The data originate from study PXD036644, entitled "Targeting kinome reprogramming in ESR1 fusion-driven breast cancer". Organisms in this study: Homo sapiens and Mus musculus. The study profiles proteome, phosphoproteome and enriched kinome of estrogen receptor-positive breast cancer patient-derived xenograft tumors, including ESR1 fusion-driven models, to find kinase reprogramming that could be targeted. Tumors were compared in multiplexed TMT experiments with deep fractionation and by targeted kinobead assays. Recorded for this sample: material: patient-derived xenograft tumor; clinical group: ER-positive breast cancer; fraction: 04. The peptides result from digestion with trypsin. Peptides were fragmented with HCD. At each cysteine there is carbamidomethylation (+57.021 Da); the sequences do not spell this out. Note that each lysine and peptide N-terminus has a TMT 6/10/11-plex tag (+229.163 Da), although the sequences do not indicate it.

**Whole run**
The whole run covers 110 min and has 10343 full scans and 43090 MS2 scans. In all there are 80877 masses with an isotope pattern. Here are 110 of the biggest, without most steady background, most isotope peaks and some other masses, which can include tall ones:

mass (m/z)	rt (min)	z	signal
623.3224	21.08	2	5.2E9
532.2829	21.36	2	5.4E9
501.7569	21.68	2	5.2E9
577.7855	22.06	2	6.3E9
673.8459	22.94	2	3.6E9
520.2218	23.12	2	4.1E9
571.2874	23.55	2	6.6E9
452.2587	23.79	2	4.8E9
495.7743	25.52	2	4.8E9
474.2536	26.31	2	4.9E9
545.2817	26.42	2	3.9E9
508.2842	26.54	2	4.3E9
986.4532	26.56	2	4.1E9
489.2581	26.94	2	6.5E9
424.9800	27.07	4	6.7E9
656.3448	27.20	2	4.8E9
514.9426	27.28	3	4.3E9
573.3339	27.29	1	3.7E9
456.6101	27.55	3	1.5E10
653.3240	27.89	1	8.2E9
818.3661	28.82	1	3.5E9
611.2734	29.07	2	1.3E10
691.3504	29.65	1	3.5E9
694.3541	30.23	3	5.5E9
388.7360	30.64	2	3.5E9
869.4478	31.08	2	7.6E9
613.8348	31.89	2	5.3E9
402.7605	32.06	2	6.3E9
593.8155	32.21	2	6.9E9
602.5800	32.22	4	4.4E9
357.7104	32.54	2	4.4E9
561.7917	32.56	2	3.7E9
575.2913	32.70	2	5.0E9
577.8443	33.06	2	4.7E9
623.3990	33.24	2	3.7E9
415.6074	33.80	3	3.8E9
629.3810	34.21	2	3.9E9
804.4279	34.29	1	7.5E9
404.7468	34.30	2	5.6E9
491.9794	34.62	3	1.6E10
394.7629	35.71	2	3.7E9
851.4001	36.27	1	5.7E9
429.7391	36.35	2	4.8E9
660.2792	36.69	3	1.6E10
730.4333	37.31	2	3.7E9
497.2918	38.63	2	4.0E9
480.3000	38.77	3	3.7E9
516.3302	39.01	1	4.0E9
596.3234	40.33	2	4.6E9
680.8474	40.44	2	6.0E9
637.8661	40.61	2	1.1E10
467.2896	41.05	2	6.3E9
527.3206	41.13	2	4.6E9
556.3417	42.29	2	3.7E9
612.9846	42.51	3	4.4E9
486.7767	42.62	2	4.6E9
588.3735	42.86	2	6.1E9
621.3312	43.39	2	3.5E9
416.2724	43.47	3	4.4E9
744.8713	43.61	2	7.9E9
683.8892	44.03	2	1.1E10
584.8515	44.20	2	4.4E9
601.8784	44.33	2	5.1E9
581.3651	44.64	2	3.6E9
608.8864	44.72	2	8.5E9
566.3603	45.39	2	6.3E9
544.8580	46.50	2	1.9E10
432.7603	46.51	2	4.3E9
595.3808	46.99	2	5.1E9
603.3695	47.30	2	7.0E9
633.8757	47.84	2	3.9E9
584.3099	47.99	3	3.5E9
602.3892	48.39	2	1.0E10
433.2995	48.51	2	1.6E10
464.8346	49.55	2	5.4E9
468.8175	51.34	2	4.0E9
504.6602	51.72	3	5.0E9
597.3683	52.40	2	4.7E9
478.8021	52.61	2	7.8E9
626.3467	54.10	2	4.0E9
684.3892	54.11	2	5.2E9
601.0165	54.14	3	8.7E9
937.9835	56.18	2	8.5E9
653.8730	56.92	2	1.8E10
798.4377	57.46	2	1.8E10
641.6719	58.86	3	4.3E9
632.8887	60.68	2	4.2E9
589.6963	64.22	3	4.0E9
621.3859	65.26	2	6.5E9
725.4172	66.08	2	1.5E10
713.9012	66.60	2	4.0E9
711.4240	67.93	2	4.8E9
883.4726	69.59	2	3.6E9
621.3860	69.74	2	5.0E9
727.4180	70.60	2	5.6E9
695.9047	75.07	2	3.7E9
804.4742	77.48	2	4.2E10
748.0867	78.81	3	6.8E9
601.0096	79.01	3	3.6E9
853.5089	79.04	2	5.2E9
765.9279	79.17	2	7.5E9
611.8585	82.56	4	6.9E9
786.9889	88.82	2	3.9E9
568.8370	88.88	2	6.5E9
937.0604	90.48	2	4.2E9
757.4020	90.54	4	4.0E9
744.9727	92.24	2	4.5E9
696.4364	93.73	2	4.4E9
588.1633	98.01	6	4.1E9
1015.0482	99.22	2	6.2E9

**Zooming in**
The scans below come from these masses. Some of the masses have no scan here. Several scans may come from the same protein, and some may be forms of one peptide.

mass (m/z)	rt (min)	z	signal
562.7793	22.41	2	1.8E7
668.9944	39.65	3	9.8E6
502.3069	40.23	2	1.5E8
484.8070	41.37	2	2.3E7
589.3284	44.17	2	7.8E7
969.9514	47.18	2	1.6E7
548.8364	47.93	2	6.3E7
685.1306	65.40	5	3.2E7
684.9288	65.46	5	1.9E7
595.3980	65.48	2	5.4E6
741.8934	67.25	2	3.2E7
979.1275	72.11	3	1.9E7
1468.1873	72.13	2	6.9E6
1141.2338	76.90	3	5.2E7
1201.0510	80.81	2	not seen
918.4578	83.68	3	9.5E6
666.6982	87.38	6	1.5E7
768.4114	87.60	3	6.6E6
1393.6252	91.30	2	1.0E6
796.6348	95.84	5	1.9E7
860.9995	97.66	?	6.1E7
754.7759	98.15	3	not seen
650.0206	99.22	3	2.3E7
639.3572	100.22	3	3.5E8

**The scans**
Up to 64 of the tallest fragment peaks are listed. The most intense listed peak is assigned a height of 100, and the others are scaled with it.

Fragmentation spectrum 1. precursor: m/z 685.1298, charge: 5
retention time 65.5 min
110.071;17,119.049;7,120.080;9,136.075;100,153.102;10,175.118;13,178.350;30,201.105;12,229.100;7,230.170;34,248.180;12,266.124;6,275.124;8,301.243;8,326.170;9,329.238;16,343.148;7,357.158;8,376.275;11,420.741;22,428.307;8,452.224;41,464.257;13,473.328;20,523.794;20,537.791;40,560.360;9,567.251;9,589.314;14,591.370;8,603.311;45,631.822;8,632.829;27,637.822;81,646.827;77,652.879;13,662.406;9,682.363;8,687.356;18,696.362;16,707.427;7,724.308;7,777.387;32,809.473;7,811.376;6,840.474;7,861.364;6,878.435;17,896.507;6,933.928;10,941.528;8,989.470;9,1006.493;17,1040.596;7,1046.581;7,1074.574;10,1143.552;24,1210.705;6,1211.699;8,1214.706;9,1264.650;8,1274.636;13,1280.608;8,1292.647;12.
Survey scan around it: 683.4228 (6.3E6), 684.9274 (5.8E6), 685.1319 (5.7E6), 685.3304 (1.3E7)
What each peak is: 175.12 is y1 +R; 452.22 is y3 +YN; 567.25 is y4 +D; 777.39 is y6 +PL; 878.44 is y7 +T; 1006.49 is y8 +Q; 1143.55 is y9 +H; 1280.61 is y10 +H; 933.93 is y15²⁺; 840.47 is b5; 420.74 is b5²⁺; 464.26 is b6²⁺ +S; 1074.57 is b7 +F; 537.79 is b7²⁺; 603.31 is b8²⁺ +M; 1292.65 is b9 +S; 646.83 is b9²⁺; 696.36 is b10²⁺ +V; 275.12 is y4-H2O²⁺; 989.47 is y8-NH3; 811.38 is y13-NH3²⁺; 1274.64 is b9-H2O; 637.82 is b9-H2O²⁺; 687.36 is b10-H2O²⁺; 1046.58 is a7; 1264.65 is a9; 201.11 is int PM-CO; 229.10 is int PM; 266.12 is int HQ; 326.17 is int PLD; 357.16 is int PMQ; 724.31 is int PMQTEH; 110.07 is imm(H); 120.08 is imm(F); 136.08 is imm(Y); 230.17 is intact tag
Best candidate: LRPEDSFMSVYPMQTEHHQTPLDYNR at M+1
Estimated confidence: secure

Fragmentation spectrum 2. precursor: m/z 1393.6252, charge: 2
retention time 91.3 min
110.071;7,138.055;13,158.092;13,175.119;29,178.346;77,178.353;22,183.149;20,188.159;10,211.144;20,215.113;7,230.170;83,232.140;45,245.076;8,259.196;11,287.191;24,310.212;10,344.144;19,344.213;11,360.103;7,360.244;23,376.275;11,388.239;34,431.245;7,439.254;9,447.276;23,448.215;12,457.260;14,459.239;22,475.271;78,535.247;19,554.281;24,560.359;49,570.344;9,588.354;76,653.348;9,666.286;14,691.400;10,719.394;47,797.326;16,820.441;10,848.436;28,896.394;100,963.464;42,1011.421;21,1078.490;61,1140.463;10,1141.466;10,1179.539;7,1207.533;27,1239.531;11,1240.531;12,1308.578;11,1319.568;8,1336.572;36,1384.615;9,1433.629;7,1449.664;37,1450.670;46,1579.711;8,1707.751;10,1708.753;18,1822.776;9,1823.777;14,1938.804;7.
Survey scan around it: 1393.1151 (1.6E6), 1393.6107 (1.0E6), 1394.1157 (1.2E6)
What each peak is: 175.12 is y1 +R; 232.14 is y2 +G; 448.22 is y4 +SE; 535.25 is y5 +S; 666.29 is y6 +M; 797.33 is y7 +M; 896.39 is y8 +V; 1011.42 is y9 +D; 1140.46 is y10 +E; 1239.53 is y11 +V; 1449.66 is y13 +PI; 1707.75 is y15 +EE; 1822.78 is y16 +D; 287.19 is b1 +G; 388.24 is b2 +T; 475.27 is b3 +S; 588.35 is b4 +L; 719.39 is b5 +M; 848.44 is b6 +E; 963.46 is b7 +D; 1078.49 is b8 +D; 1207.53 is b9 +E; 1336.57 is b10 +E; 1433.63 is b11 +P; 158.09 is y1-NH3; 215.11 is y2-NH3; 457.26 is b3-H2O; 570.34 is b4-H2O; 259.20 is a1; 360.24 is a2; 447.28 is a3; 560.36 is a4; 691.40 is a5; 820.44 is a6; 1179.54 is a9; 1308.58 is a10; 1384.62 is precursor-NH3²⁺; 183.15 is int PI-CO; 211.14 is int PI; 245.08 is int ED; 310.21 is int PIV; 344.14 is int VED; 360.10 is int EDD; 439.25 is int EPIV; 554.28 is int PIVED; 653.35 is int PIVEDV; 230.17 is intact tag; 1141.47 is y10 M+1; 1240.53 is y11 M+1; 1450.67 is y13 M+1; 1708.75 is y15 M+1; 1823.78 is y16 M+1
Best candidate: GTSLMEDDEEPIVEDVMMSSEGR at M+1
Estimated confidence: secure

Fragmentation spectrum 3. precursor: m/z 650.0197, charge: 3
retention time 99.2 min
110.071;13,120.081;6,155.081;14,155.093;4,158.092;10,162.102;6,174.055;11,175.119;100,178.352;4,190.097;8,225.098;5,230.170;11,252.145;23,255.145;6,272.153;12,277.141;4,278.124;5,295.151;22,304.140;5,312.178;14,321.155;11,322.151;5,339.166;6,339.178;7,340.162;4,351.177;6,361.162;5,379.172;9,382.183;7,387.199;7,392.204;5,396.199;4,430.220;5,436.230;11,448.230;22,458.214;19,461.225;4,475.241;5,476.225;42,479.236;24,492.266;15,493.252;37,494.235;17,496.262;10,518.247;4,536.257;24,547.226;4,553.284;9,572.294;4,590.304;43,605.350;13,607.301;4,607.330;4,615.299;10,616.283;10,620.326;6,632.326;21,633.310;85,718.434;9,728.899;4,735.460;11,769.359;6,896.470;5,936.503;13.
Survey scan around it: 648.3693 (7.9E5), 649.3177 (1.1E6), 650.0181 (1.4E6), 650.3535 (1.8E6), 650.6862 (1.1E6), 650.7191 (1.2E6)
What each peak is: 175.12 is y1 +R; 387.20 is y3 +PD; 272.15 is y4²⁺ +R; 728.90 is y11²⁺; 492.27 is b2 +FD; 605.35 is b3 +L; 718.43 is b4 +L; 936.50 is b5 +W[+31.9898]; 158.09 is y1-NH3; 321.16 is y5-NH3²⁺; 769.36 is y6-NH3; 607.30 is y9-NH3²⁺; 120.08 is imm(F); 230.17 is intact tag
Best candidate: FDLLW[+31.9898]LIQDRPDR
Estimated confidence: probable

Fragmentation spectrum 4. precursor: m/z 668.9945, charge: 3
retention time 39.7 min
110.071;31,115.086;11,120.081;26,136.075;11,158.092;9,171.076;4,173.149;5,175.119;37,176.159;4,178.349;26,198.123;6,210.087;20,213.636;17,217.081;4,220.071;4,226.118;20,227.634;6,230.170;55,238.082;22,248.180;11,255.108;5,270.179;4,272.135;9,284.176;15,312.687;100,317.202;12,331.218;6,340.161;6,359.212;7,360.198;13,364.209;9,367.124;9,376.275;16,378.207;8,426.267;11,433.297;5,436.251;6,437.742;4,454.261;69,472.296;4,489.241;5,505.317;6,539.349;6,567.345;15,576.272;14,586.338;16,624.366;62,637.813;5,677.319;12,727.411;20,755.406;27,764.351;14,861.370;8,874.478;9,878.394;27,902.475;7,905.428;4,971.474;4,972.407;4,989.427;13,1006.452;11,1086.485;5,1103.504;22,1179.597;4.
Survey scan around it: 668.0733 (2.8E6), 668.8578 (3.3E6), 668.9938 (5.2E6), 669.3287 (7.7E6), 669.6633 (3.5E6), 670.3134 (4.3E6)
What each peak is: 175.12 is y1 +R; 360.20 is y3 +AN; 489.24 is y4 +E; 576.27 is y5 +S; 677.32 is y6 +T; 764.35 is y7 +S; 878.39 is y8 +N; 1006.45 is y9 +Q; 1103.50 is y10 +P; 317.20 is b1 +S; 454.26 is b2 +H; 227.63 is b2²⁺; 567.35 is b3 +L; 284.18 is b3²⁺; 624.37 is b4 +G; 312.69 is b4²⁺; 755.41 is b5 +M; 378.21 is b5²⁺; 902.48 is b6 +F; 158.09 is y1-NH3; 272.14 is y2-NH3; 861.37 is y8-NH3; 989.43 is y9-NH3; 1086.49 is y10-NH3; 436.25 is b2-H2O; 426.27 is a2; 539.35 is a3; 727.41 is a5; 874.48 is a6; 198.12 is int PQ-CO; 217.08 is int SE; 226.12 is int PQ; 340.16 is int PQN; 110.07 is imm(H); 120.08 is imm(F); 230.17 is intact tag
Best candidate: SHLGMFPQNSTSEANR
Estimated confidence: secure

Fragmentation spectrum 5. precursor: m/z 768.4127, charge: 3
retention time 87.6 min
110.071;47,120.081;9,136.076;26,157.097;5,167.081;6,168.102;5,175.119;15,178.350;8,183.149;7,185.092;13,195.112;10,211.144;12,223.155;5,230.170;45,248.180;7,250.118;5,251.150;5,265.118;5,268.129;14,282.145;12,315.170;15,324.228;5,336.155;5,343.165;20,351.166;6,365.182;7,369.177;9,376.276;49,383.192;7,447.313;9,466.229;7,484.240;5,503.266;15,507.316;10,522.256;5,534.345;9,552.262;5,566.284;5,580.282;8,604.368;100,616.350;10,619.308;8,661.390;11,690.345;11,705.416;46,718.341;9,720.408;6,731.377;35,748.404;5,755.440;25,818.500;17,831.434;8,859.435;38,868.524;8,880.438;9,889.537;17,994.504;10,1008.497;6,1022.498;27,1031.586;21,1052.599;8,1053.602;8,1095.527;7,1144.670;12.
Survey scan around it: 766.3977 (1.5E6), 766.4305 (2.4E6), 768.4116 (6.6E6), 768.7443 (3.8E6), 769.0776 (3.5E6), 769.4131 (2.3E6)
What each peak is: 175.12 is y1 +R; 755.44 is y6; 868.52 is y7 +L; 1031.59 is y8 +Y; 1144.67 is y9 +L; 503.27 is b3 +SGE; 616.35 is b4 +L; 731.38 is b5 +D; 859.44 is b6 +Q; 1022.50 is b7 +Y; 580.28 is b8²⁺ +H; 831.43 is a6; 994.50 is a7; 324.23 is int LPL; 110.07 is imm(H); 136.08 is imm(Y); 230.17 is intact tag
Best candidate: SGELDQYHLYLPLIQER
Estimated confidence: secure

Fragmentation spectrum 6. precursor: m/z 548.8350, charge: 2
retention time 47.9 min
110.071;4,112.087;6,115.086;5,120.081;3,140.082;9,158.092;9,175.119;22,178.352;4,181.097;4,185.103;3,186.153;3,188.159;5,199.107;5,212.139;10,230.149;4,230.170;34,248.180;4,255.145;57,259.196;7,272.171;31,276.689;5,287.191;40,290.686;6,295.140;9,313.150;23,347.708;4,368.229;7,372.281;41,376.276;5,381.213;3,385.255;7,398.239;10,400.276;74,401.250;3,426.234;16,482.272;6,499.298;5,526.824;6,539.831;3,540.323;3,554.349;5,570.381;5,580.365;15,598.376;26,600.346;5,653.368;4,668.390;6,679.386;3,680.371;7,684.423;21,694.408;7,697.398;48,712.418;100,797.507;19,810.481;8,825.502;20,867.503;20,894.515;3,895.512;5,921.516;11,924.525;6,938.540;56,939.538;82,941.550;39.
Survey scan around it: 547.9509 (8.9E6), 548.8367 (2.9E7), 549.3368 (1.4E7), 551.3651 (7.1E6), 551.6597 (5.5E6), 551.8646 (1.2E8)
What each peak is: 175.12 is y1 +R; 272.17 is y2 +P; 385.26 is y3 +L; 499.30 is y4 +N; 600.35 is y5 +T; 697.40 is y6 +P; 810.48 is y7 +L; 287.19 is b1 +G; 400.28 is b2 +L; 598.38 is b4 +PT; 712.42 is b5 +N; 825.50 is b6 +L; 158.09 is y1-NH3; 255.15 is y2-NH3; 368.23 is y3-NH3; 482.27 is y4-NH3; 679.39 is y6-H2O; 680.37 is y6-NH3; 580.37 is b4-H2O; 694.41 is b5-H2O; 259.20 is a1; 372.28 is a2; 570.38 is a4; 684.42 is a5; 797.51 is a6; 539.83 is precursor-H2O²⁺; 540.32 is precursor-NH3²⁺; 181.10 is int PT-H2O; 199.11 is int PT; 295.14 is int PTN-H2O; 313.15 is int PTN; 426.23 is int LPTN; 112.09 is imm(R-NH3); 230.17 is intact tag
Best candidate: GLPTNLPR
Estimated confidence: secure

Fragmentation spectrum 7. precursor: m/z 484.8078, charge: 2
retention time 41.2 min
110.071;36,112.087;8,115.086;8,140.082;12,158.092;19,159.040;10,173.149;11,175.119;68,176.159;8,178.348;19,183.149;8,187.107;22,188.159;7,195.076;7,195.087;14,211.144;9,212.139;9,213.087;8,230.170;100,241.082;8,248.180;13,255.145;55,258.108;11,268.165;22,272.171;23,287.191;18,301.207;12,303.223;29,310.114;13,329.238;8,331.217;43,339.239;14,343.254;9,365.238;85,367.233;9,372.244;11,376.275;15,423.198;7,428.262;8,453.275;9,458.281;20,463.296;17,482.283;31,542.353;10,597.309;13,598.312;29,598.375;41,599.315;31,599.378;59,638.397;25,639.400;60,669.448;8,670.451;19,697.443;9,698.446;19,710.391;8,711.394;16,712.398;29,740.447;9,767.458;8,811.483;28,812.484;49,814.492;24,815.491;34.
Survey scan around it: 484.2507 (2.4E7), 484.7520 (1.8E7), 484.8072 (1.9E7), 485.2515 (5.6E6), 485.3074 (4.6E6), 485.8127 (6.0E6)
What each peak is: 175.12 is y1 +R; 272.17 is y2 +P; 428.26 is y4 +GV; 638.40 is y6 +PL; 331.22 is b1 +T; 598.38 is b4 +PLG; 697.44 is b5 +V; 158.09 is y1-NH3; 255.15 is y2-NH3; 303.22 is a1; 669.45 is a5; 268.17 is int PLG; 367.23 is int PLGV; 112.09 is imm(R-NH3); 230.17 is intact tag
Best candidate: TPLGVPR
Estimated confidence: probable

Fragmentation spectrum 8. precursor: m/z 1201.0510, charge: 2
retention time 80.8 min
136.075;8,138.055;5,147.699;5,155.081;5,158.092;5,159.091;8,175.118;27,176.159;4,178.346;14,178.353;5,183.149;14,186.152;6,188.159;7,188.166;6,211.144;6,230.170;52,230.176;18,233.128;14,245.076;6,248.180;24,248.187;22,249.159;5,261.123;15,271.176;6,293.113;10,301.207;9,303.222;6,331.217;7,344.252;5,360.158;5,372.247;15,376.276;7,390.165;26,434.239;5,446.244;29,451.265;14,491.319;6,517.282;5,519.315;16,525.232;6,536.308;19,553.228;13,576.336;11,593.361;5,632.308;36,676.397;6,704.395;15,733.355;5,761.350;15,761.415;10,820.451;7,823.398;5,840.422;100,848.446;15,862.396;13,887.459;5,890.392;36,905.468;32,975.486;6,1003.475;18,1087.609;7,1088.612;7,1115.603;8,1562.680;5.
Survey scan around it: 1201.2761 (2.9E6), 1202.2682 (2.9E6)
What each peak is: 175.12 is y1 +R; 451.27 is y3 +YI; 840.42 is y6 +PYE; 331.22 is b1 +T; 446.24 is b2 +D; 517.28 is b3 +A; 632.31 is b4 +D; 761.35 is b5 +E; 890.39 is b6 +E; 1003.48 is b7 +L; 158.09 is y1-NH3; 271.18 is y2-NH3; 434.24 is y3-NH3; 823.40 is y6-NH3; 303.22 is a1; 733.36 is a5; 862.40 is a6; 975.49 is a7; 390.17 is int PYE; 553.23 is int PYEY; 136.08 is imm(Y); 159.09 is imm(W); 230.17 is intact tag
Best candidate: TDADEELWQEDPYEYIR
Estimated confidence: secure

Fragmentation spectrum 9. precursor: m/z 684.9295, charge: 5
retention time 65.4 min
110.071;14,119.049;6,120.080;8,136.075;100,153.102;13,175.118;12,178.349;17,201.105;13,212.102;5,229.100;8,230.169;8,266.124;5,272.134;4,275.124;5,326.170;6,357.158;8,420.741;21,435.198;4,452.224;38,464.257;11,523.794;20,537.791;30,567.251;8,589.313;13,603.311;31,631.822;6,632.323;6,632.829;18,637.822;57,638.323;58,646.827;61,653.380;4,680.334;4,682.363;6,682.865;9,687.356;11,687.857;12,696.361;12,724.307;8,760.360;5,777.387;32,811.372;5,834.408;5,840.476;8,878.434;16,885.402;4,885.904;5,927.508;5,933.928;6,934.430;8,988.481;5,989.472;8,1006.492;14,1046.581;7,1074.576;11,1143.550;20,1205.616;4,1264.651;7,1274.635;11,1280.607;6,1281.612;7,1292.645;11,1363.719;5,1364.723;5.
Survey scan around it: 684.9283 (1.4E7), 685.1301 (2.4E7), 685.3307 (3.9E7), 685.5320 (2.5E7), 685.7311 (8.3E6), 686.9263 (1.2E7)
What each peak is: 175.12 is y1 +R; 452.22 is y3 +YN; 567.25 is y4 +D; 680.33 is y5 +L; 777.39 is y6 +P; 878.43 is y7 +T; 1006.49 is y8 +Q; 1143.55 is y9 +H; 1280.61 is y10 +H; 885.40 is y14²⁺; 933.93 is y15²⁺ +P; 840.48 is b5; 420.74 is b5²⁺; 927.51 is b6 +S; 464.26 is b6²⁺; 1074.58 is b7 +F; 537.79 is b7²⁺; 1205.62 is b8 +M; 603.31 is b8²⁺; 1292.65 is b9 +S; 646.83 is b9²⁺; 696.36 is b10²⁺ +V; 272.13 is y2-NH3; 435.20 is y3-NH3; 275.12 is y4-H2O²⁺; 760.36 is y6-NH3; 988.48 is y8-H2O; 989.47 is y8-NH3; 811.37 is y13-NH3²⁺; 1274.64 is b9-H2O; 637.82 is b9-H2O²⁺; 687.36 is b10-H2O²⁺; 1046.58 is a7; 1264.65 is a9; 201.11 is int PM-CO; 229.10 is int PM; 266.12 is int HQ; 326.17 is int PLD; 357.16 is int PMQ; 724.31 is int PMQTEH; 110.07 is imm(H); 120.08 is imm(F); 136.08 is imm(Y); 230.17 is intact tag; 638.32 is b9-H2O²⁺ M+1; 687.86 is b10-H2O²⁺ M+1; 885.90 is y14²⁺ M+1; 934.43 is y15²⁺ M+1; 1281.61 is y10 M+1
Best candidate: LRPEDSFMSVYPMQTEHHQTPLDYNR
Estimated confidence: secure

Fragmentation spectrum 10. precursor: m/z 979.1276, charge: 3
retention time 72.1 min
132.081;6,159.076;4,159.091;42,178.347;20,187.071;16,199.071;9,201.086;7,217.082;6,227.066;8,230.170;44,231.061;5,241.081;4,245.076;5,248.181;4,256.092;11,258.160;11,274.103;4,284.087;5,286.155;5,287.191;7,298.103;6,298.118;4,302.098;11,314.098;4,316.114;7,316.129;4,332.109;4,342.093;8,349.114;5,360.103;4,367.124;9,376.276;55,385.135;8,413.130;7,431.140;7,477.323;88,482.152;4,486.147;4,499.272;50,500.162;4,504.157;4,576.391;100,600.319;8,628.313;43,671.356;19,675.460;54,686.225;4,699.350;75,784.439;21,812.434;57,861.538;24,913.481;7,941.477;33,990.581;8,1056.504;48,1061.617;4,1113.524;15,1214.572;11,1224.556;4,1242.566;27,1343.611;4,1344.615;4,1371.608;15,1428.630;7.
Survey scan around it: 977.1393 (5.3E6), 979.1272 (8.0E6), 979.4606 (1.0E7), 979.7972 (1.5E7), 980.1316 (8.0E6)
What each peak is: 376.28 is y1 +K; 477.32 is y2 +T; 576.39 is y3 +V; 675.46 is y4 +V; 861.54 is y5 +W; 990.58 is y6 +E; 1061.62 is y7 +A; 287.19 is b1 +G; 499.27 is b3 +PD; 628.31 is b4 +E; 699.35 is b5 +A; 812.43 is b6 +I; 941.48 is b7 +E; 1056.50 is b8 +D; 1113.52 is b9 +G; 1242.57 is b10 +E; 1371.61 is b11 +E; 1428.63 is b12 +G; 1224.56 is b10-H2O; 600.32 is a4; 671.36 is a5; 784.44 is a6; 913.48 is a7; 1214.57 is a10; 1343.61 is a11; 159.08 is int GE-CO; 187.07 is int GE; 199.07 is int SE-H2O; 201.09 is int EA; 217.08 is int SE; 227.07 is int DE-H2O; 231.06 is int DD; 245.08 is int DE; 256.09 is int EGS-H2O; 258.16 is int WV-CO; 274.10 is int EGS; 284.09 is int EDG-H2O; 286.16 is int WV; 298.10 is int DEA-H2O; 298.12 is int EW-H2O; 302.10 is int EDG; 314.10 is int SED-H2O; 316.11 is int DEA; 316.13 is int EW; 332.11 is int SED; 342.09 is int EDD-H2O; 360.10 is int EDD; 431.14 is int EDGE; 159.09 is imm(W); 230.17 is intact tag; 1344.62 is a11 M+1
Best candidate: GPDEAIEDGEEGSEDDAEWVVTK
Estimated confidence: secure

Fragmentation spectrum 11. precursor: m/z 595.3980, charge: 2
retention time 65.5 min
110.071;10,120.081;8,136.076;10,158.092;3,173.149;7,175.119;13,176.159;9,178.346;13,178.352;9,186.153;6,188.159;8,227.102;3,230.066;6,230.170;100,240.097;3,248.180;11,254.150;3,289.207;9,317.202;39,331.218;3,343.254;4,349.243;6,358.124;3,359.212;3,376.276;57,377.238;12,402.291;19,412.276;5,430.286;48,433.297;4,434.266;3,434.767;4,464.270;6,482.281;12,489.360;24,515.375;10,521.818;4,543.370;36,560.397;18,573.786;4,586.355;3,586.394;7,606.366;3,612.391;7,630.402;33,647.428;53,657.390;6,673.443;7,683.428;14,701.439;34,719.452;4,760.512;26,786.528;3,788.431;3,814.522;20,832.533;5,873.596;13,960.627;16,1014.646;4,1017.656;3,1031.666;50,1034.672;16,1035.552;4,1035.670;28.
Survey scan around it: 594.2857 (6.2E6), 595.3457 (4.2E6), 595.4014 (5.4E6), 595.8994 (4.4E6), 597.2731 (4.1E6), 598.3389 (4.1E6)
What each peak is: 376.28 is y1 +K; 489.36 is y2 +I; 560.40 is y3 +A; 647.43 is y4 +S; 760.51 is y5 +I; 873.60 is y6 +L; 317.20 is b1 +S; 430.29 is b2 +L; 543.37 is b3 +I; 630.40 is b4 +S; 701.44 is b5 +A; 814.52 is b6 +I; 412.28 is b2-H2O; 612.39 is b4-H2O; 683.43 is b5-H2O; 289.21 is a1; 402.29 is a2; 515.38 is a3; 673.44 is a5; 786.53 is a6; 586.39 is precursor-H2O²⁺; 230.17 is intact tag
Best candidate: SLISAIK
Estimated confidence: probable
Other contenders: SLISALK (outside chance)
Mass alone cannot separate the I and L versions.

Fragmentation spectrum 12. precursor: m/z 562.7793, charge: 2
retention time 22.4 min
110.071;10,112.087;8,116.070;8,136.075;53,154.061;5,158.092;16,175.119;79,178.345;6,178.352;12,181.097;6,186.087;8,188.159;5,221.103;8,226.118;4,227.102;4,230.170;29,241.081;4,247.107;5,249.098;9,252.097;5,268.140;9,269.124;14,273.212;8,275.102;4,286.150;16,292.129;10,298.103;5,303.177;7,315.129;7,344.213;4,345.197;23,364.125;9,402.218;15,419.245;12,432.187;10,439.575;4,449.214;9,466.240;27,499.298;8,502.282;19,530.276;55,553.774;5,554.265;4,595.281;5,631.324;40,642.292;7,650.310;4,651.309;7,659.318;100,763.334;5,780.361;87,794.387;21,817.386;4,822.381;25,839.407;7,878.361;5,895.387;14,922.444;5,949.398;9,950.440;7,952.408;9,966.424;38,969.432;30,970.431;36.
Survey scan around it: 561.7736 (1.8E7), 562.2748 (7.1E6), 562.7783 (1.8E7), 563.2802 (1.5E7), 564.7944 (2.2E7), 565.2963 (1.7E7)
What each peak is: 175.12 is y1 +R; 303.18 is y2 +Q; 466.24 is y3 +Y; 595.28 is y4 +E; 780.36 is y6 +GQ; 345.20 is b1 +D; 402.22 is b2 +G; 530.28 is b3 +Q; 659.32 is b4 +E; 822.38 is b5 +Y; 950.44 is b6 +Q; 158.09 is y1-NH3; 286.15 is y2-NH3; 449.21 is y3-NH3; 763.33 is y6-NH3; 642.29 is b4-NH3; 502.28 is a3; 631.32 is a4; 794.39 is a5; 922.44 is a6; 553.77 is precursor-H2O²⁺; 554.27 is precursor-NH3²⁺; 186.09 is int GQ; 292.13 is int YQ; 315.13 is int GQE; 112.09 is imm(R-NH3); 136.08 is imm(Y); 230.17 is intact tag
Best candidate: DGQEYQR
Estimated confidence: secure

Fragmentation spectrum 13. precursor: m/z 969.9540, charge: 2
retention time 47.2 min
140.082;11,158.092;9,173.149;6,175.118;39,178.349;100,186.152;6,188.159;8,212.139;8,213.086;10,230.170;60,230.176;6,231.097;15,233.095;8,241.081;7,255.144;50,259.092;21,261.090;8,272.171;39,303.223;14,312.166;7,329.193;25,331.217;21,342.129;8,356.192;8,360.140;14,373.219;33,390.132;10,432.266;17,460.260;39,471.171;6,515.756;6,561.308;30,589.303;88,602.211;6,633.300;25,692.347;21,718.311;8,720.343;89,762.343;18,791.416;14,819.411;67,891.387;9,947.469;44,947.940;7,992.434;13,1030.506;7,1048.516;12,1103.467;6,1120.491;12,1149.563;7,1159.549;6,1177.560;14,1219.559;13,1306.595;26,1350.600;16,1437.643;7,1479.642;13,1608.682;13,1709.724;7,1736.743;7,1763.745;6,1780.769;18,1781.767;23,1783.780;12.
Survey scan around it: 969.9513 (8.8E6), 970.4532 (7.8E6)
What each peak is: 175.12 is y1 +R; 272.17 is y2 +P; 373.22 is y3 +T; 633.30 is y5 +ME; 762.34 is y6 +E; 891.39 is y7 +E; 992.43 is y8 +T; 1120.49 is y9 +Q; 1219.56 is y10 +V; 1350.60 is y11 +M; 1479.64 is y12 +E; 1608.68 is y13 +E; 331.22 is b1 +T; 460.26 is b2 +E; 589.30 is b3 +E; 720.34 is b4 +M; 819.41 is b5 +V; 947.47 is b6 +Q; 1048.52 is b7 +T; 1177.56 is b8 +E; 1306.60 is b9 +E; 1437.64 is b10 +M; 158.09 is y1-NH3; 255.14 is y2-NH3; 356.19 is y3-NH3; 1103.47 is y9-NH3; 1030.51 is b7-H2O; 1159.55 is b8-H2O; 303.22 is a1; 432.27 is a2; 561.31 is a3; 692.35 is a4; 791.42 is a5; 1149.56 is a8; 213.09 is int TE-H2O; 231.10 is int TE; 233.10 is int EM-CO; 241.08 is int EE-H2O; 259.09 is int EE; 261.09 is int EM; 342.13 is int TEE-H2O; 360.14 is int TEE; 390.13 is int EEM; 230.17 is intact tag
Best candidate: TEEMVQTEEMETPR
Estimated confidence: secure

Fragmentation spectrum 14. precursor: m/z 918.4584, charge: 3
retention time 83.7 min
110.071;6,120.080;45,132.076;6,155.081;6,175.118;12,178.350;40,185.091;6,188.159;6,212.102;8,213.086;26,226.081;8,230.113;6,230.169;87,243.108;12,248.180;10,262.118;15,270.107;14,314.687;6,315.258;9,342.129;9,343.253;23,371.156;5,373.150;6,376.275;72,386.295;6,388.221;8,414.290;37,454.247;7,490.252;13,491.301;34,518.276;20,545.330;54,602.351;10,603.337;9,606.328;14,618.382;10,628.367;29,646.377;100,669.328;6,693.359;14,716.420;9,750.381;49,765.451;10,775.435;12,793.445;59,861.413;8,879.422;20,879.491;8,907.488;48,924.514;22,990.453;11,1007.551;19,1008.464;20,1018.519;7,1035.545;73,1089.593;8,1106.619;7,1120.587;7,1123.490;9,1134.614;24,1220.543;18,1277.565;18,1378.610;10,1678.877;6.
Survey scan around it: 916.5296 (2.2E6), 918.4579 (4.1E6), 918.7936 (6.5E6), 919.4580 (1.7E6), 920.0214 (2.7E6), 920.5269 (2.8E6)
What each peak is: 376.28 is y1 +K; 491.30 is y2 +D; 606.33 is y3 +D; 693.36 is y4 +S; 750.38 is y5 +G; 879.42 is y6 +E; 1008.46 is y7 +E; 1123.49 is y8 +D; 1220.54 is y9 +P; 1277.57 is y10 +G; 1378.61 is y11 +T; 343.25 is b1 +L; 414.29 is b2 +A; 545.33 is b3 +M; 646.38 is b4 +T; 793.45 is b5 +F; 907.49 is b6 +N; 1035.55 is b7 +Q; 1134.61 is b8 +V; 861.41 is y6-H2O; 990.45 is y7-H2O; 628.37 is b4-H2O; 775.44 is b5-H2O; 1018.52 is b7-NH3; 315.26 is a1; 386.30 is a2; 618.38 is a4; 765.45 is a5; 879.49 is a6; 1007.55 is a7; 1106.62 is a8; 155.08 is int GP; 185.09 is int PD-CO; 212.10 is int QT-H2O; 213.09 is int PD; 230.11 is int QT; 243.11 is int NQ; 262.12 is int FN; 270.11 is int GPD; 342.13 is int PDE; 371.16 is int TGPD; 120.08 is imm(F); 230.17 is intact tag
Best candidate: LAMTFNQVIQTGPDEEGSDDK
Estimated confidence: secure

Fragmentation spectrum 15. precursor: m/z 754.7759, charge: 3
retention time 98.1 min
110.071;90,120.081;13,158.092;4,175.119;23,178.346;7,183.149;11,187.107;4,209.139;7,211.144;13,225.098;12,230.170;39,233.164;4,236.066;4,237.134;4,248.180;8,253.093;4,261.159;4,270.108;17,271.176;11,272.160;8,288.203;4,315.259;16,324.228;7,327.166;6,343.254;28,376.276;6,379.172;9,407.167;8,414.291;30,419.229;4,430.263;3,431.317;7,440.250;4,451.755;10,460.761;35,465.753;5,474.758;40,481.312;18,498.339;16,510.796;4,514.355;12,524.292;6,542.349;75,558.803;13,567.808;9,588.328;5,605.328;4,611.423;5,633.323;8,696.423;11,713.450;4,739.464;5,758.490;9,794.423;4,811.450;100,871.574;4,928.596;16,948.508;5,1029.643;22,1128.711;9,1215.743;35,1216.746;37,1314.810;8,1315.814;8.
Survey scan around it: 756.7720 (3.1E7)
What each peak is: 175.12 is y1 +R; 288.20 is y2 +L; 498.34 is y4 +PI; 611.42 is y5 +L; 758.49 is y6 +F; 871.57 is y7 +I; 928.60 is y8 +G; 1029.64 is y9 +T; 1128.71 is y10 +V; 1215.74 is y11 +S; 1314.81 is y12 +V; 343.25 is b1 +I; 414.29 is b2 +A; 542.35 is b3 +Q; 696.42 is b5 +PG; 811.45 is b6 +D; 948.51 is b7 +H; 474.76 is b7²⁺; 524.29 is b8²⁺ +V; 567.81 is b9²⁺ +S; 158.09 is y1-NH3; 271.18 is y2-NH3; 481.31 is y4-NH3; 794.42 is b6-NH3; 465.75 is b7-H2O²⁺; 558.80 is b9-H2O²⁺; 315.26 is a1; 514.36 is a3; 183.15 is int LP-CO; 187.11 is int VS; 209.14 is int HV-CO; 211.14 is int LP; 225.10 is int DH-CO; 233.16 is int IF-CO; 237.13 is int HV; 253.09 is int DH; 261.16 is int IF; 270.11 is int PGD; 272.16 is int TGI; 324.23 is int LPI; 407.17 is int PGDH; 419.23 is int TGIF; 110.07 is imm(H); 120.08 is imm(F); 230.17 is intact tag; 1216.75 is y11 M+1; 1315.81 is y12 M+1
Best candidate: IAQPGDHVSVTGIFLPILR
Estimated confidence: secure

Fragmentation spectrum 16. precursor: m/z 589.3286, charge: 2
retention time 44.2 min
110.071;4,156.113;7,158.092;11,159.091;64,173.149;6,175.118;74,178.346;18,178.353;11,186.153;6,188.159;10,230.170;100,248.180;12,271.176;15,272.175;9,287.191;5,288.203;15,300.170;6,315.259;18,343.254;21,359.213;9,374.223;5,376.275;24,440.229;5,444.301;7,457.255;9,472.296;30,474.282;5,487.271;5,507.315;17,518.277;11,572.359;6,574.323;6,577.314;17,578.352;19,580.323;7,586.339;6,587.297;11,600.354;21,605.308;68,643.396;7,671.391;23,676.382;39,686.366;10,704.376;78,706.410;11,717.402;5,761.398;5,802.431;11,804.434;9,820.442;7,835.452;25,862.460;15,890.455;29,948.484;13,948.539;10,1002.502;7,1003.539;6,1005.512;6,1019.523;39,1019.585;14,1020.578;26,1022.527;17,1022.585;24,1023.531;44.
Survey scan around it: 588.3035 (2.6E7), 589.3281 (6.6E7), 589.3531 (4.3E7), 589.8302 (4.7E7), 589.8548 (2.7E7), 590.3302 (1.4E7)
What each peak is: 175.12 is y1 +R; 288.20 is y2 +L; 474.28 is y3 +W; 717.40 is y6 +GSV; 804.43 is y7 +S; 287.19 is b1 +G; 374.22 is b2 +S; 518.28 is b4 +SG; 605.31 is b5 +S; 704.38 is b6 +V; 890.46 is b7 +W; 1003.54 is b8 +L; 158.09 is y1-NH3; 271.18 is y2-NH3; 457.26 is y3-NH3; 587.30 is b5-H2O; 686.37 is b6-H2O; 577.31 is a5; 676.38 is a6; 862.46 is a7; 580.32 is precursor-H2O²⁺; 159.09 is imm(W); 230.17 is intact tag
Best candidate: GSSGSVWLR
Estimated confidence: secure

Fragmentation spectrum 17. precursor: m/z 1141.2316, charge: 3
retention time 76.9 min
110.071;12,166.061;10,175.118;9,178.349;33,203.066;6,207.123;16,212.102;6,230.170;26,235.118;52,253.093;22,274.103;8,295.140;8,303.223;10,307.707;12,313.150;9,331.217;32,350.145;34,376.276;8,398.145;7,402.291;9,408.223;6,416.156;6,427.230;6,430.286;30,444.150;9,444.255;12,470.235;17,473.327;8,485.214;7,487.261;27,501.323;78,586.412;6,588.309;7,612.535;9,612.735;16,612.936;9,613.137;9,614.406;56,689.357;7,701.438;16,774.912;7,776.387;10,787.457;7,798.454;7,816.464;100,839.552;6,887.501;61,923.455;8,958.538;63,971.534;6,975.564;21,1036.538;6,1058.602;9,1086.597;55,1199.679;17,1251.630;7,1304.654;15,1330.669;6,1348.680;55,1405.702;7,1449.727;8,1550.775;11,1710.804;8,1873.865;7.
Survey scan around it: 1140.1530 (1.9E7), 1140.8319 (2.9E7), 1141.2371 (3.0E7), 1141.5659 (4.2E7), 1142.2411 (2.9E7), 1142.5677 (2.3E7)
What each peak is: 175.12 is y1 +R; 487.26 is y5; 588.31 is y6 +T; 689.36 is y7 +T; 776.39 is y8 +S; 923.46 is y9 +F; 1036.54 is y10 +L; 1251.63 is y13 +GGT; 1348.68 is y14 +P; 1449.73 is y15 +T; 1550.78 is y16 +T; 1710.80 is y17 +C; 1873.87 is y18 +Y; 331.22 is b1 +T; 430.29 is b2 +V; 501.32 is b3 +A; 614.41 is b4 +I; 701.44 is b5 +S; 816.46 is b6 +D; 887.50 is b7 +A; 958.54 is b8 +A; 1086.60 is b9 +Q; 1199.68 is b10 +L; 774.91 is b13²⁺ +PHD; 470.24 is y5-NH3; 1330.67 is y14-H2O; 798.45 is b6-H2O; 303.22 is a1; 402.29 is a2; 473.33 is a3; 586.41 is a4; 1058.60 is a9; 203.07 is int SD; 207.12 is int PH-CO; 212.10 is int PGG; 235.12 is int PH; 253.09 is int HD; 274.10 is int SDA; 313.15 is int TPGG; 350.15 is int PHD; 416.16 is int HDY; 110.07 is imm(H); 230.17 is intact tag
Best candidate: TVAISDAAQLPHDYCTTPGGTLFSTTPGGTR
Estimated confidence: secure

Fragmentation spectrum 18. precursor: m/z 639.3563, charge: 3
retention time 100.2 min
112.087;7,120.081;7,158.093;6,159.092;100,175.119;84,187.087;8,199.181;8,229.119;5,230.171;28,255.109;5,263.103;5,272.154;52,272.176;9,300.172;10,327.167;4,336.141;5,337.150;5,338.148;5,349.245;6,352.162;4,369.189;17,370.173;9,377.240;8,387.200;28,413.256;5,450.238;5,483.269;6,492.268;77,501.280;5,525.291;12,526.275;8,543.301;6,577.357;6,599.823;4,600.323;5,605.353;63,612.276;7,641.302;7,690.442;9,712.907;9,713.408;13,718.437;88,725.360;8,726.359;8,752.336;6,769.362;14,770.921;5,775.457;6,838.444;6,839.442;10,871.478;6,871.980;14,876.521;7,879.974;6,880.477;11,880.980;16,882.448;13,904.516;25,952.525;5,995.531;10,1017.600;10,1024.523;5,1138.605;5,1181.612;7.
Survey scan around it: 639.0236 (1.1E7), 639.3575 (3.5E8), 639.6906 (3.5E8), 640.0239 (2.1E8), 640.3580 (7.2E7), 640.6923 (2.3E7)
Compared with scan 3, this peptide measures about 31.99 Da lighter. Shared peaks include scan 3's b2, b3, b4, y1, y3 and y4²⁺. Moved by the same mass, divided by the ion's charge: scan 3's b5 to 904.52, y11²⁺ to 712.91.
What each peak is: 175.12 is y1 +R; 387.20 is y3 +PD; 543.30 is y4 +R; 272.15 is y4²⁺; 450.24 is y7²⁺ +IQD; 599.82 is y9²⁺ +WL; 712.91 is y11²⁺ +LL; 377.24 is b1 +F; 492.27 is b2 +D; 605.35 is b3 +L; 718.44 is b4 +L; 904.52 is b5 +W; 1017.60 is b6 +L; 871.48 is b12²⁺; 158.09 is y1-NH3; 369.19 is y3-H2O; 370.17 is y3-NH3; 525.29 is y4-H2O; 526.28 is y4-NH3; 641.30 is y5-NH3; 769.36 is y6-NH3; 882.45 is y7-NH3; 995.53 is y8-NH3; 1181.61 is y9-NH3; 349.25 is a1; 577.36 is a3; 690.44 is a4; 876.52 is a5; 229.12 is int DL; 272.18 is int LW-CO; 300.17 is int LW; 413.26 is int LLW; 112.09 is imm(R-NH3); 120.08 is imm(F); 159.09 is imm(W); 230.17 is intact tag; 600.32 is y9²⁺ M+1; 713.41 is y11²⁺ M+1
Best candidate: FDLLWLIQDRPDR
Estimated confidence: secure

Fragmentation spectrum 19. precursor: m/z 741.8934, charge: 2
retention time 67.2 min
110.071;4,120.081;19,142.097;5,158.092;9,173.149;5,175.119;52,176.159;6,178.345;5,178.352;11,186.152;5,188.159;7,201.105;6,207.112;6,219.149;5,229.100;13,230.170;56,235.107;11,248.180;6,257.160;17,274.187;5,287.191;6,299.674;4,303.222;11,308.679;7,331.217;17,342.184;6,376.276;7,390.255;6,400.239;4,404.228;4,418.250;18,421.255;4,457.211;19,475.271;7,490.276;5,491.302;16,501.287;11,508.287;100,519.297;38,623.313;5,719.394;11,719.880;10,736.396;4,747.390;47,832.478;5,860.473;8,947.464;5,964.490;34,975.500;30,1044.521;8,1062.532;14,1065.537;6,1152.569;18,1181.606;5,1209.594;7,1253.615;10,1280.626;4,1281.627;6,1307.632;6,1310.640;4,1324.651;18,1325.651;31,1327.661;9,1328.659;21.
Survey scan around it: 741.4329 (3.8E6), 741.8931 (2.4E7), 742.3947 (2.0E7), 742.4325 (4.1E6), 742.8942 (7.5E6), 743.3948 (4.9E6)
What each peak is: 175.12 is y1 +R; 274.19 is y2 +V; 421.26 is y3 +F; 508.29 is y4 +S; 623.31 is y5 +D; 736.40 is y6 +I; 964.49 is y8 +PM; 1065.54 is y9 +T; 1152.57 is y10 +S; 331.22 is b1 +T; 418.25 is b2 +S; 519.30 is b3 +T; 747.39 is b5 +PM; 860.47 is b6 +I; 975.50 is b7 +D; 1062.53 is b8 +S; 1209.59 is b9 +F; 158.09 is y1-NH3; 257.16 is y2-NH3; 404.23 is y3-NH3; 490.28 is y4-H2O; 947.46 is y8-NH3; 400.24 is b2-H2O; 501.29 is b3-H2O; 1044.52 is b8-H2O; 303.22 is a1; 390.26 is a2; 491.30 is a3; 719.39 is a5; 832.48 is a6; 1181.61 is a9; 201.11 is int PM-CO; 207.11 is int SF-CO; 229.10 is int PM; 235.11 is int SF; 342.18 is int PMI; 457.21 is int PMID; 120.08 is imm(F); 230.17 is intact tag
Best candidate: TSTPMIDSFVR
Estimated confidence: secure

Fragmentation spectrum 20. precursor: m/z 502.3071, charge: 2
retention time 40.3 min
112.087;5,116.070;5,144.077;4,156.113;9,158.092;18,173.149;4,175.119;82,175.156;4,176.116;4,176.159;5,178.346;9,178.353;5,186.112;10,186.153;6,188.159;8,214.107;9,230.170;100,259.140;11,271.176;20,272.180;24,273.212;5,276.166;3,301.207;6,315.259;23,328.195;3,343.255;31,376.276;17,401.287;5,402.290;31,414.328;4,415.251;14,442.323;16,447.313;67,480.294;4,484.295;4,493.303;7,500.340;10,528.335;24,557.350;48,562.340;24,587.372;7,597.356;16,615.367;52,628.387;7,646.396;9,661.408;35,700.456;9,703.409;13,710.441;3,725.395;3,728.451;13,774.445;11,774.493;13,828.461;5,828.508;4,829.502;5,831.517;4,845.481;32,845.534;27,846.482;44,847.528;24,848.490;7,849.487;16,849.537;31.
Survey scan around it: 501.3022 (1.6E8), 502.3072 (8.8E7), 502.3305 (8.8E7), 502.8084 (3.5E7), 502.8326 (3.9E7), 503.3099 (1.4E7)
What each peak is: 175.12 is y1 +R; 276.17 is y2 +T; 703.41 is y7; 301.21 is b1 +A; 415.25 is b3 +GG; 528.34 is b4 +L; 615.37 is b5 +S; 728.45 is b6 +L; 829.50 is b7 +T; 158.09 is y1-NH3; 259.14 is y2-NH3; 597.36 is b5-H2O; 710.44 is b6-H2O; 273.21 is a1; 500.34 is a4; 587.37 is a5; 700.46 is a6; 493.30 is precursor-H2O²⁺; 112.09 is imm(R-NH3); 230.17 is intact tag
Best candidate: AGGLSLTR
Estimated confidence: secure

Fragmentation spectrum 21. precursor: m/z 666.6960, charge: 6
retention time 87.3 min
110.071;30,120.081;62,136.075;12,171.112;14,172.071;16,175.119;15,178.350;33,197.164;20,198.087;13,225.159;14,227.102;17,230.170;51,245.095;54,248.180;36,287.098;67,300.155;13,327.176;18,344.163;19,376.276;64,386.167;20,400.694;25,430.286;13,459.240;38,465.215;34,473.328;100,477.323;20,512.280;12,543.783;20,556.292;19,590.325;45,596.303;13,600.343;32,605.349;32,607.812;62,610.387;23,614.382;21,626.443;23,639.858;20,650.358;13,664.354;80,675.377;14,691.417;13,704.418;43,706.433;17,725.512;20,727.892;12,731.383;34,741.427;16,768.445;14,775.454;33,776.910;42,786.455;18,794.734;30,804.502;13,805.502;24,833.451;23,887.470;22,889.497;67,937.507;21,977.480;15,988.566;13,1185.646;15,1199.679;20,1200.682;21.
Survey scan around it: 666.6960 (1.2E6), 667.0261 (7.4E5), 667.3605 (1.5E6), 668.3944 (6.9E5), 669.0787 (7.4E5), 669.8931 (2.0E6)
What each peak is: 376.28 is y1 +K; 477.32 is y2 +T; 614.38 is y3 +H; 512.28 is y7²⁺; 590.33 is y9²⁺ +GV; 639.86 is y10²⁺ +V; 675.38 is y11²⁺ +A; 937.51 is y16²⁺; 543.78 is b7²⁺; 607.81 is b8²⁺ +Q; 664.35 is b9²⁺ +L; 776.91 is b12²⁺ +PAG; 833.45 is b13²⁺ +I; 300.16 is int EVA; 344.16 is int PM[+15.9949]V; 596.30 is int PEVAQA; 110.07 is imm(H); 136.08 is imm(Y); 230.17 is intact tag
Best candidate: MPYLSHQQLPAGILPM[+15.9949]VPEVAQAVGVSQGHHTK
Estimated confidence: probable

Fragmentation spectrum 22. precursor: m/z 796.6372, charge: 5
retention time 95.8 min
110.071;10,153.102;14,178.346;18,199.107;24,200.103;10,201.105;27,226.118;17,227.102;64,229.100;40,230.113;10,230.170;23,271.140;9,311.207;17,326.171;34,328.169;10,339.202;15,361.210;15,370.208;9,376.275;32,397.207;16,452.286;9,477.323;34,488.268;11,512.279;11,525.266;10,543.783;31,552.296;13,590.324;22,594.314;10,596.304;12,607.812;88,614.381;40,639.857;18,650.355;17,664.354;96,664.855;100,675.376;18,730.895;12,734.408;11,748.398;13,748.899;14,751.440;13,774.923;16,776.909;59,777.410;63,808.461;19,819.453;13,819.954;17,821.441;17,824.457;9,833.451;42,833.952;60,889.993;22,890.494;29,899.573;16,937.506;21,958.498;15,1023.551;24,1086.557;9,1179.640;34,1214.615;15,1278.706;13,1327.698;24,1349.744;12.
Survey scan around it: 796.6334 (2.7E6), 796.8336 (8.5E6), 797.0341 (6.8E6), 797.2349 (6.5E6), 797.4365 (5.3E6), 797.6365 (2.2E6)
Compared with scan 21, this peptide measures about 15.98 Da lighter. Shared peaks include that scan's y1, y2, y3, y7²⁺, y9²⁺, y10²⁺, y11²⁺ and y16²⁺.
What each peak is: 376.28 is y1 +K; 477.32 is y2 +T; 614.38 is y3 +H; 751.44 is y4 +H; 808.46 is y5 +G; 1023.55 is y7 +SQ; 512.28 is y7²⁺; 1179.64 is y9 +GV; 590.32 is y9²⁺; 1278.71 is y10 +V; 639.86 is y10²⁺; 1349.74 is y11 +A; 675.38 is y11²⁺; 774.92 is y13²⁺ +AQ; 824.46 is y14²⁺ +V; 937.51 is y16²⁺ +PE; 361.21 is b1 +M; 734.41 is b4 +PYL; 821.44 is b5 +S; 958.50 is b6 +H; 1086.56 is b7 +Q; 543.78 is b7²⁺; 1214.62 is b8 +Q; 607.81 is b8²⁺; 1327.70 is b9 +L; 664.35 is b9²⁺; 748.40 is b11²⁺ +PA; 776.91 is b12²⁺ +G; 833.45 is b13²⁺ +I; 889.99 is b14²⁺ +L; 730.90 is y12-NH3²⁺; 199.11 is int PE-CO; 200.10 is int AQ; 201.11 is int PM-CO; 226.12 is int PAG; 227.10 is int PE; 229.10 is int PM; 271.14 is int AQA; 326.17 is int VPE; 328.17 is int PMV; 339.20 is int QLP; 370.21 is int QQL; 397.21 is int PEVA; 452.29 is int PAGIL; 525.27 is int PEVAQ; 596.30 is int PEVAQA; 110.07 is imm(H); 230.17 is intact tag; 664.86 is b9²⁺ M+1; 748.90 is b11²⁺ M+1; 777.41 is b12²⁺ M+1; 833.95 is b13²⁺ M+1; 890.49 is b14²⁺ M+1
Best candidate: MPYLSHQQLPAGILPMVPEVAQAVGVSQGHHTK
Estimated confidence: probable

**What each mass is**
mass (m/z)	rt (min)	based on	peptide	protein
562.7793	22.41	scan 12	DGQEYQR	USP10
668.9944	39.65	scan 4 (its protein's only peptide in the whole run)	SHLGMFPQNSTSEANR	Ptrh2 (rests on one peptide)
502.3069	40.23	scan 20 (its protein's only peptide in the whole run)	AGGLSLTR	MFSD3 (rests on one peptide)
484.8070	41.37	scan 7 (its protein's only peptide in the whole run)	TPLGVPR	TRPM4 (rests on one peptide)
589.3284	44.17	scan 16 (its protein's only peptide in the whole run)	GSSGSVWLR	SLC35A2 (rests on one peptide)
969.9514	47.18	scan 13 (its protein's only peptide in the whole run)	TEEMVQTEEMETPR	Bag1 (rests on one peptide)
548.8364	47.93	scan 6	GLPTNLPR	Ehd2
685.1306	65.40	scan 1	LRPEDSFMSVYPMQTEHHQTPLDYNR at M+1	STAG2
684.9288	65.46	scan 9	LRPEDSFMSVYPMQTEHHQTPLDYNR	STAG2
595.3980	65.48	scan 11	SLISAIK	DOP1B (or a close relative)
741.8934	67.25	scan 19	TSTPMIDSFVR	USP10
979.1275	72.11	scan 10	GPDEAIEDGEEGSEDDAEWVVTK	Ehd2
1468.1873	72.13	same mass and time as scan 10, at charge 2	GPDEAIEDGEEGSEDDAEWVVTK	Ehd2
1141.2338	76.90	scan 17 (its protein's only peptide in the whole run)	TVAISDAAQLPHDYCTTPGGTLFSTTPGGTR	EIF4EBP2 (rests on one peptide)
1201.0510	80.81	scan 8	TDADEELWQEDPYEYIR	IPO7
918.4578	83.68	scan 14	LAMTFNQVIQTGPDEEGSDDK	IPO7
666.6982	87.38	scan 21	MPYLSHQQLPAGILPM[+15.9949]VPEVAQAVGVSQGHHTK	Stau1
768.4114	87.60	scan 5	SGELDQYHLYLPLIQER	DOP1B
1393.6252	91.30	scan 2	GTSLMEDDEEPIVEDVMMSSEGR at M+1	STAG2
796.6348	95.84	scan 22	MPYLSHQQLPAGILPMVPEVAQAVGVSQGHHTK	Stau1
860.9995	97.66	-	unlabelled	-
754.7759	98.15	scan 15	IAQPGDHVSVTGIFLPILR	MCM7
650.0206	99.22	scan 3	FDLLW[+31.9898]LIQDRPDR	MCM7
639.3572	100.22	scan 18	FDLLWLIQDRPDR	MCM7

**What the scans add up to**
- Scans 1, 2 and 9: 2 peptides of Cohesin subunit SA-2 (STAG2, Q8N3U4, Homo sapiens). These scans cover residues 1132-1157 and 1159-1181 of its 1231 residues.
- Scans 3, 15 and 18: 2 peptides of DNA replication licensing factor MCM7 (MCM7, P33993, Homo sapiens). These scans cover residues 264-282 and 515-527 of its 719 residues.
- Scans 5 and 11: 2 peptides of Protein DOP1B (DOP1B, Q9Y3R5, Homo sapiens). These scans cover residues 414-420 and 2039-2055 of its 2298 residues. 1 of the peptides could also come from a close relative.
- Scans 6 and 10: 2 peptides of EH domain-containing protein 2 (Ehd2, Q8BH64, Mus musculus). These scans cover residues 426-448 and 521-528 of its 543 residues.
- Scans 8 and 14: 2 peptides of Importin-7 (IPO7, O95373, Homo sapiens). These scans cover residues 361-377 and 584-604 of its 1038 residues.
- Scans 12 and 19: 2 peptides of Ubiquitin carboxyl-terminal hydrolase 10 (USP10, Q14694, Homo sapiens). These scans cover residues 50-56 and 457-467 of its 798 residues.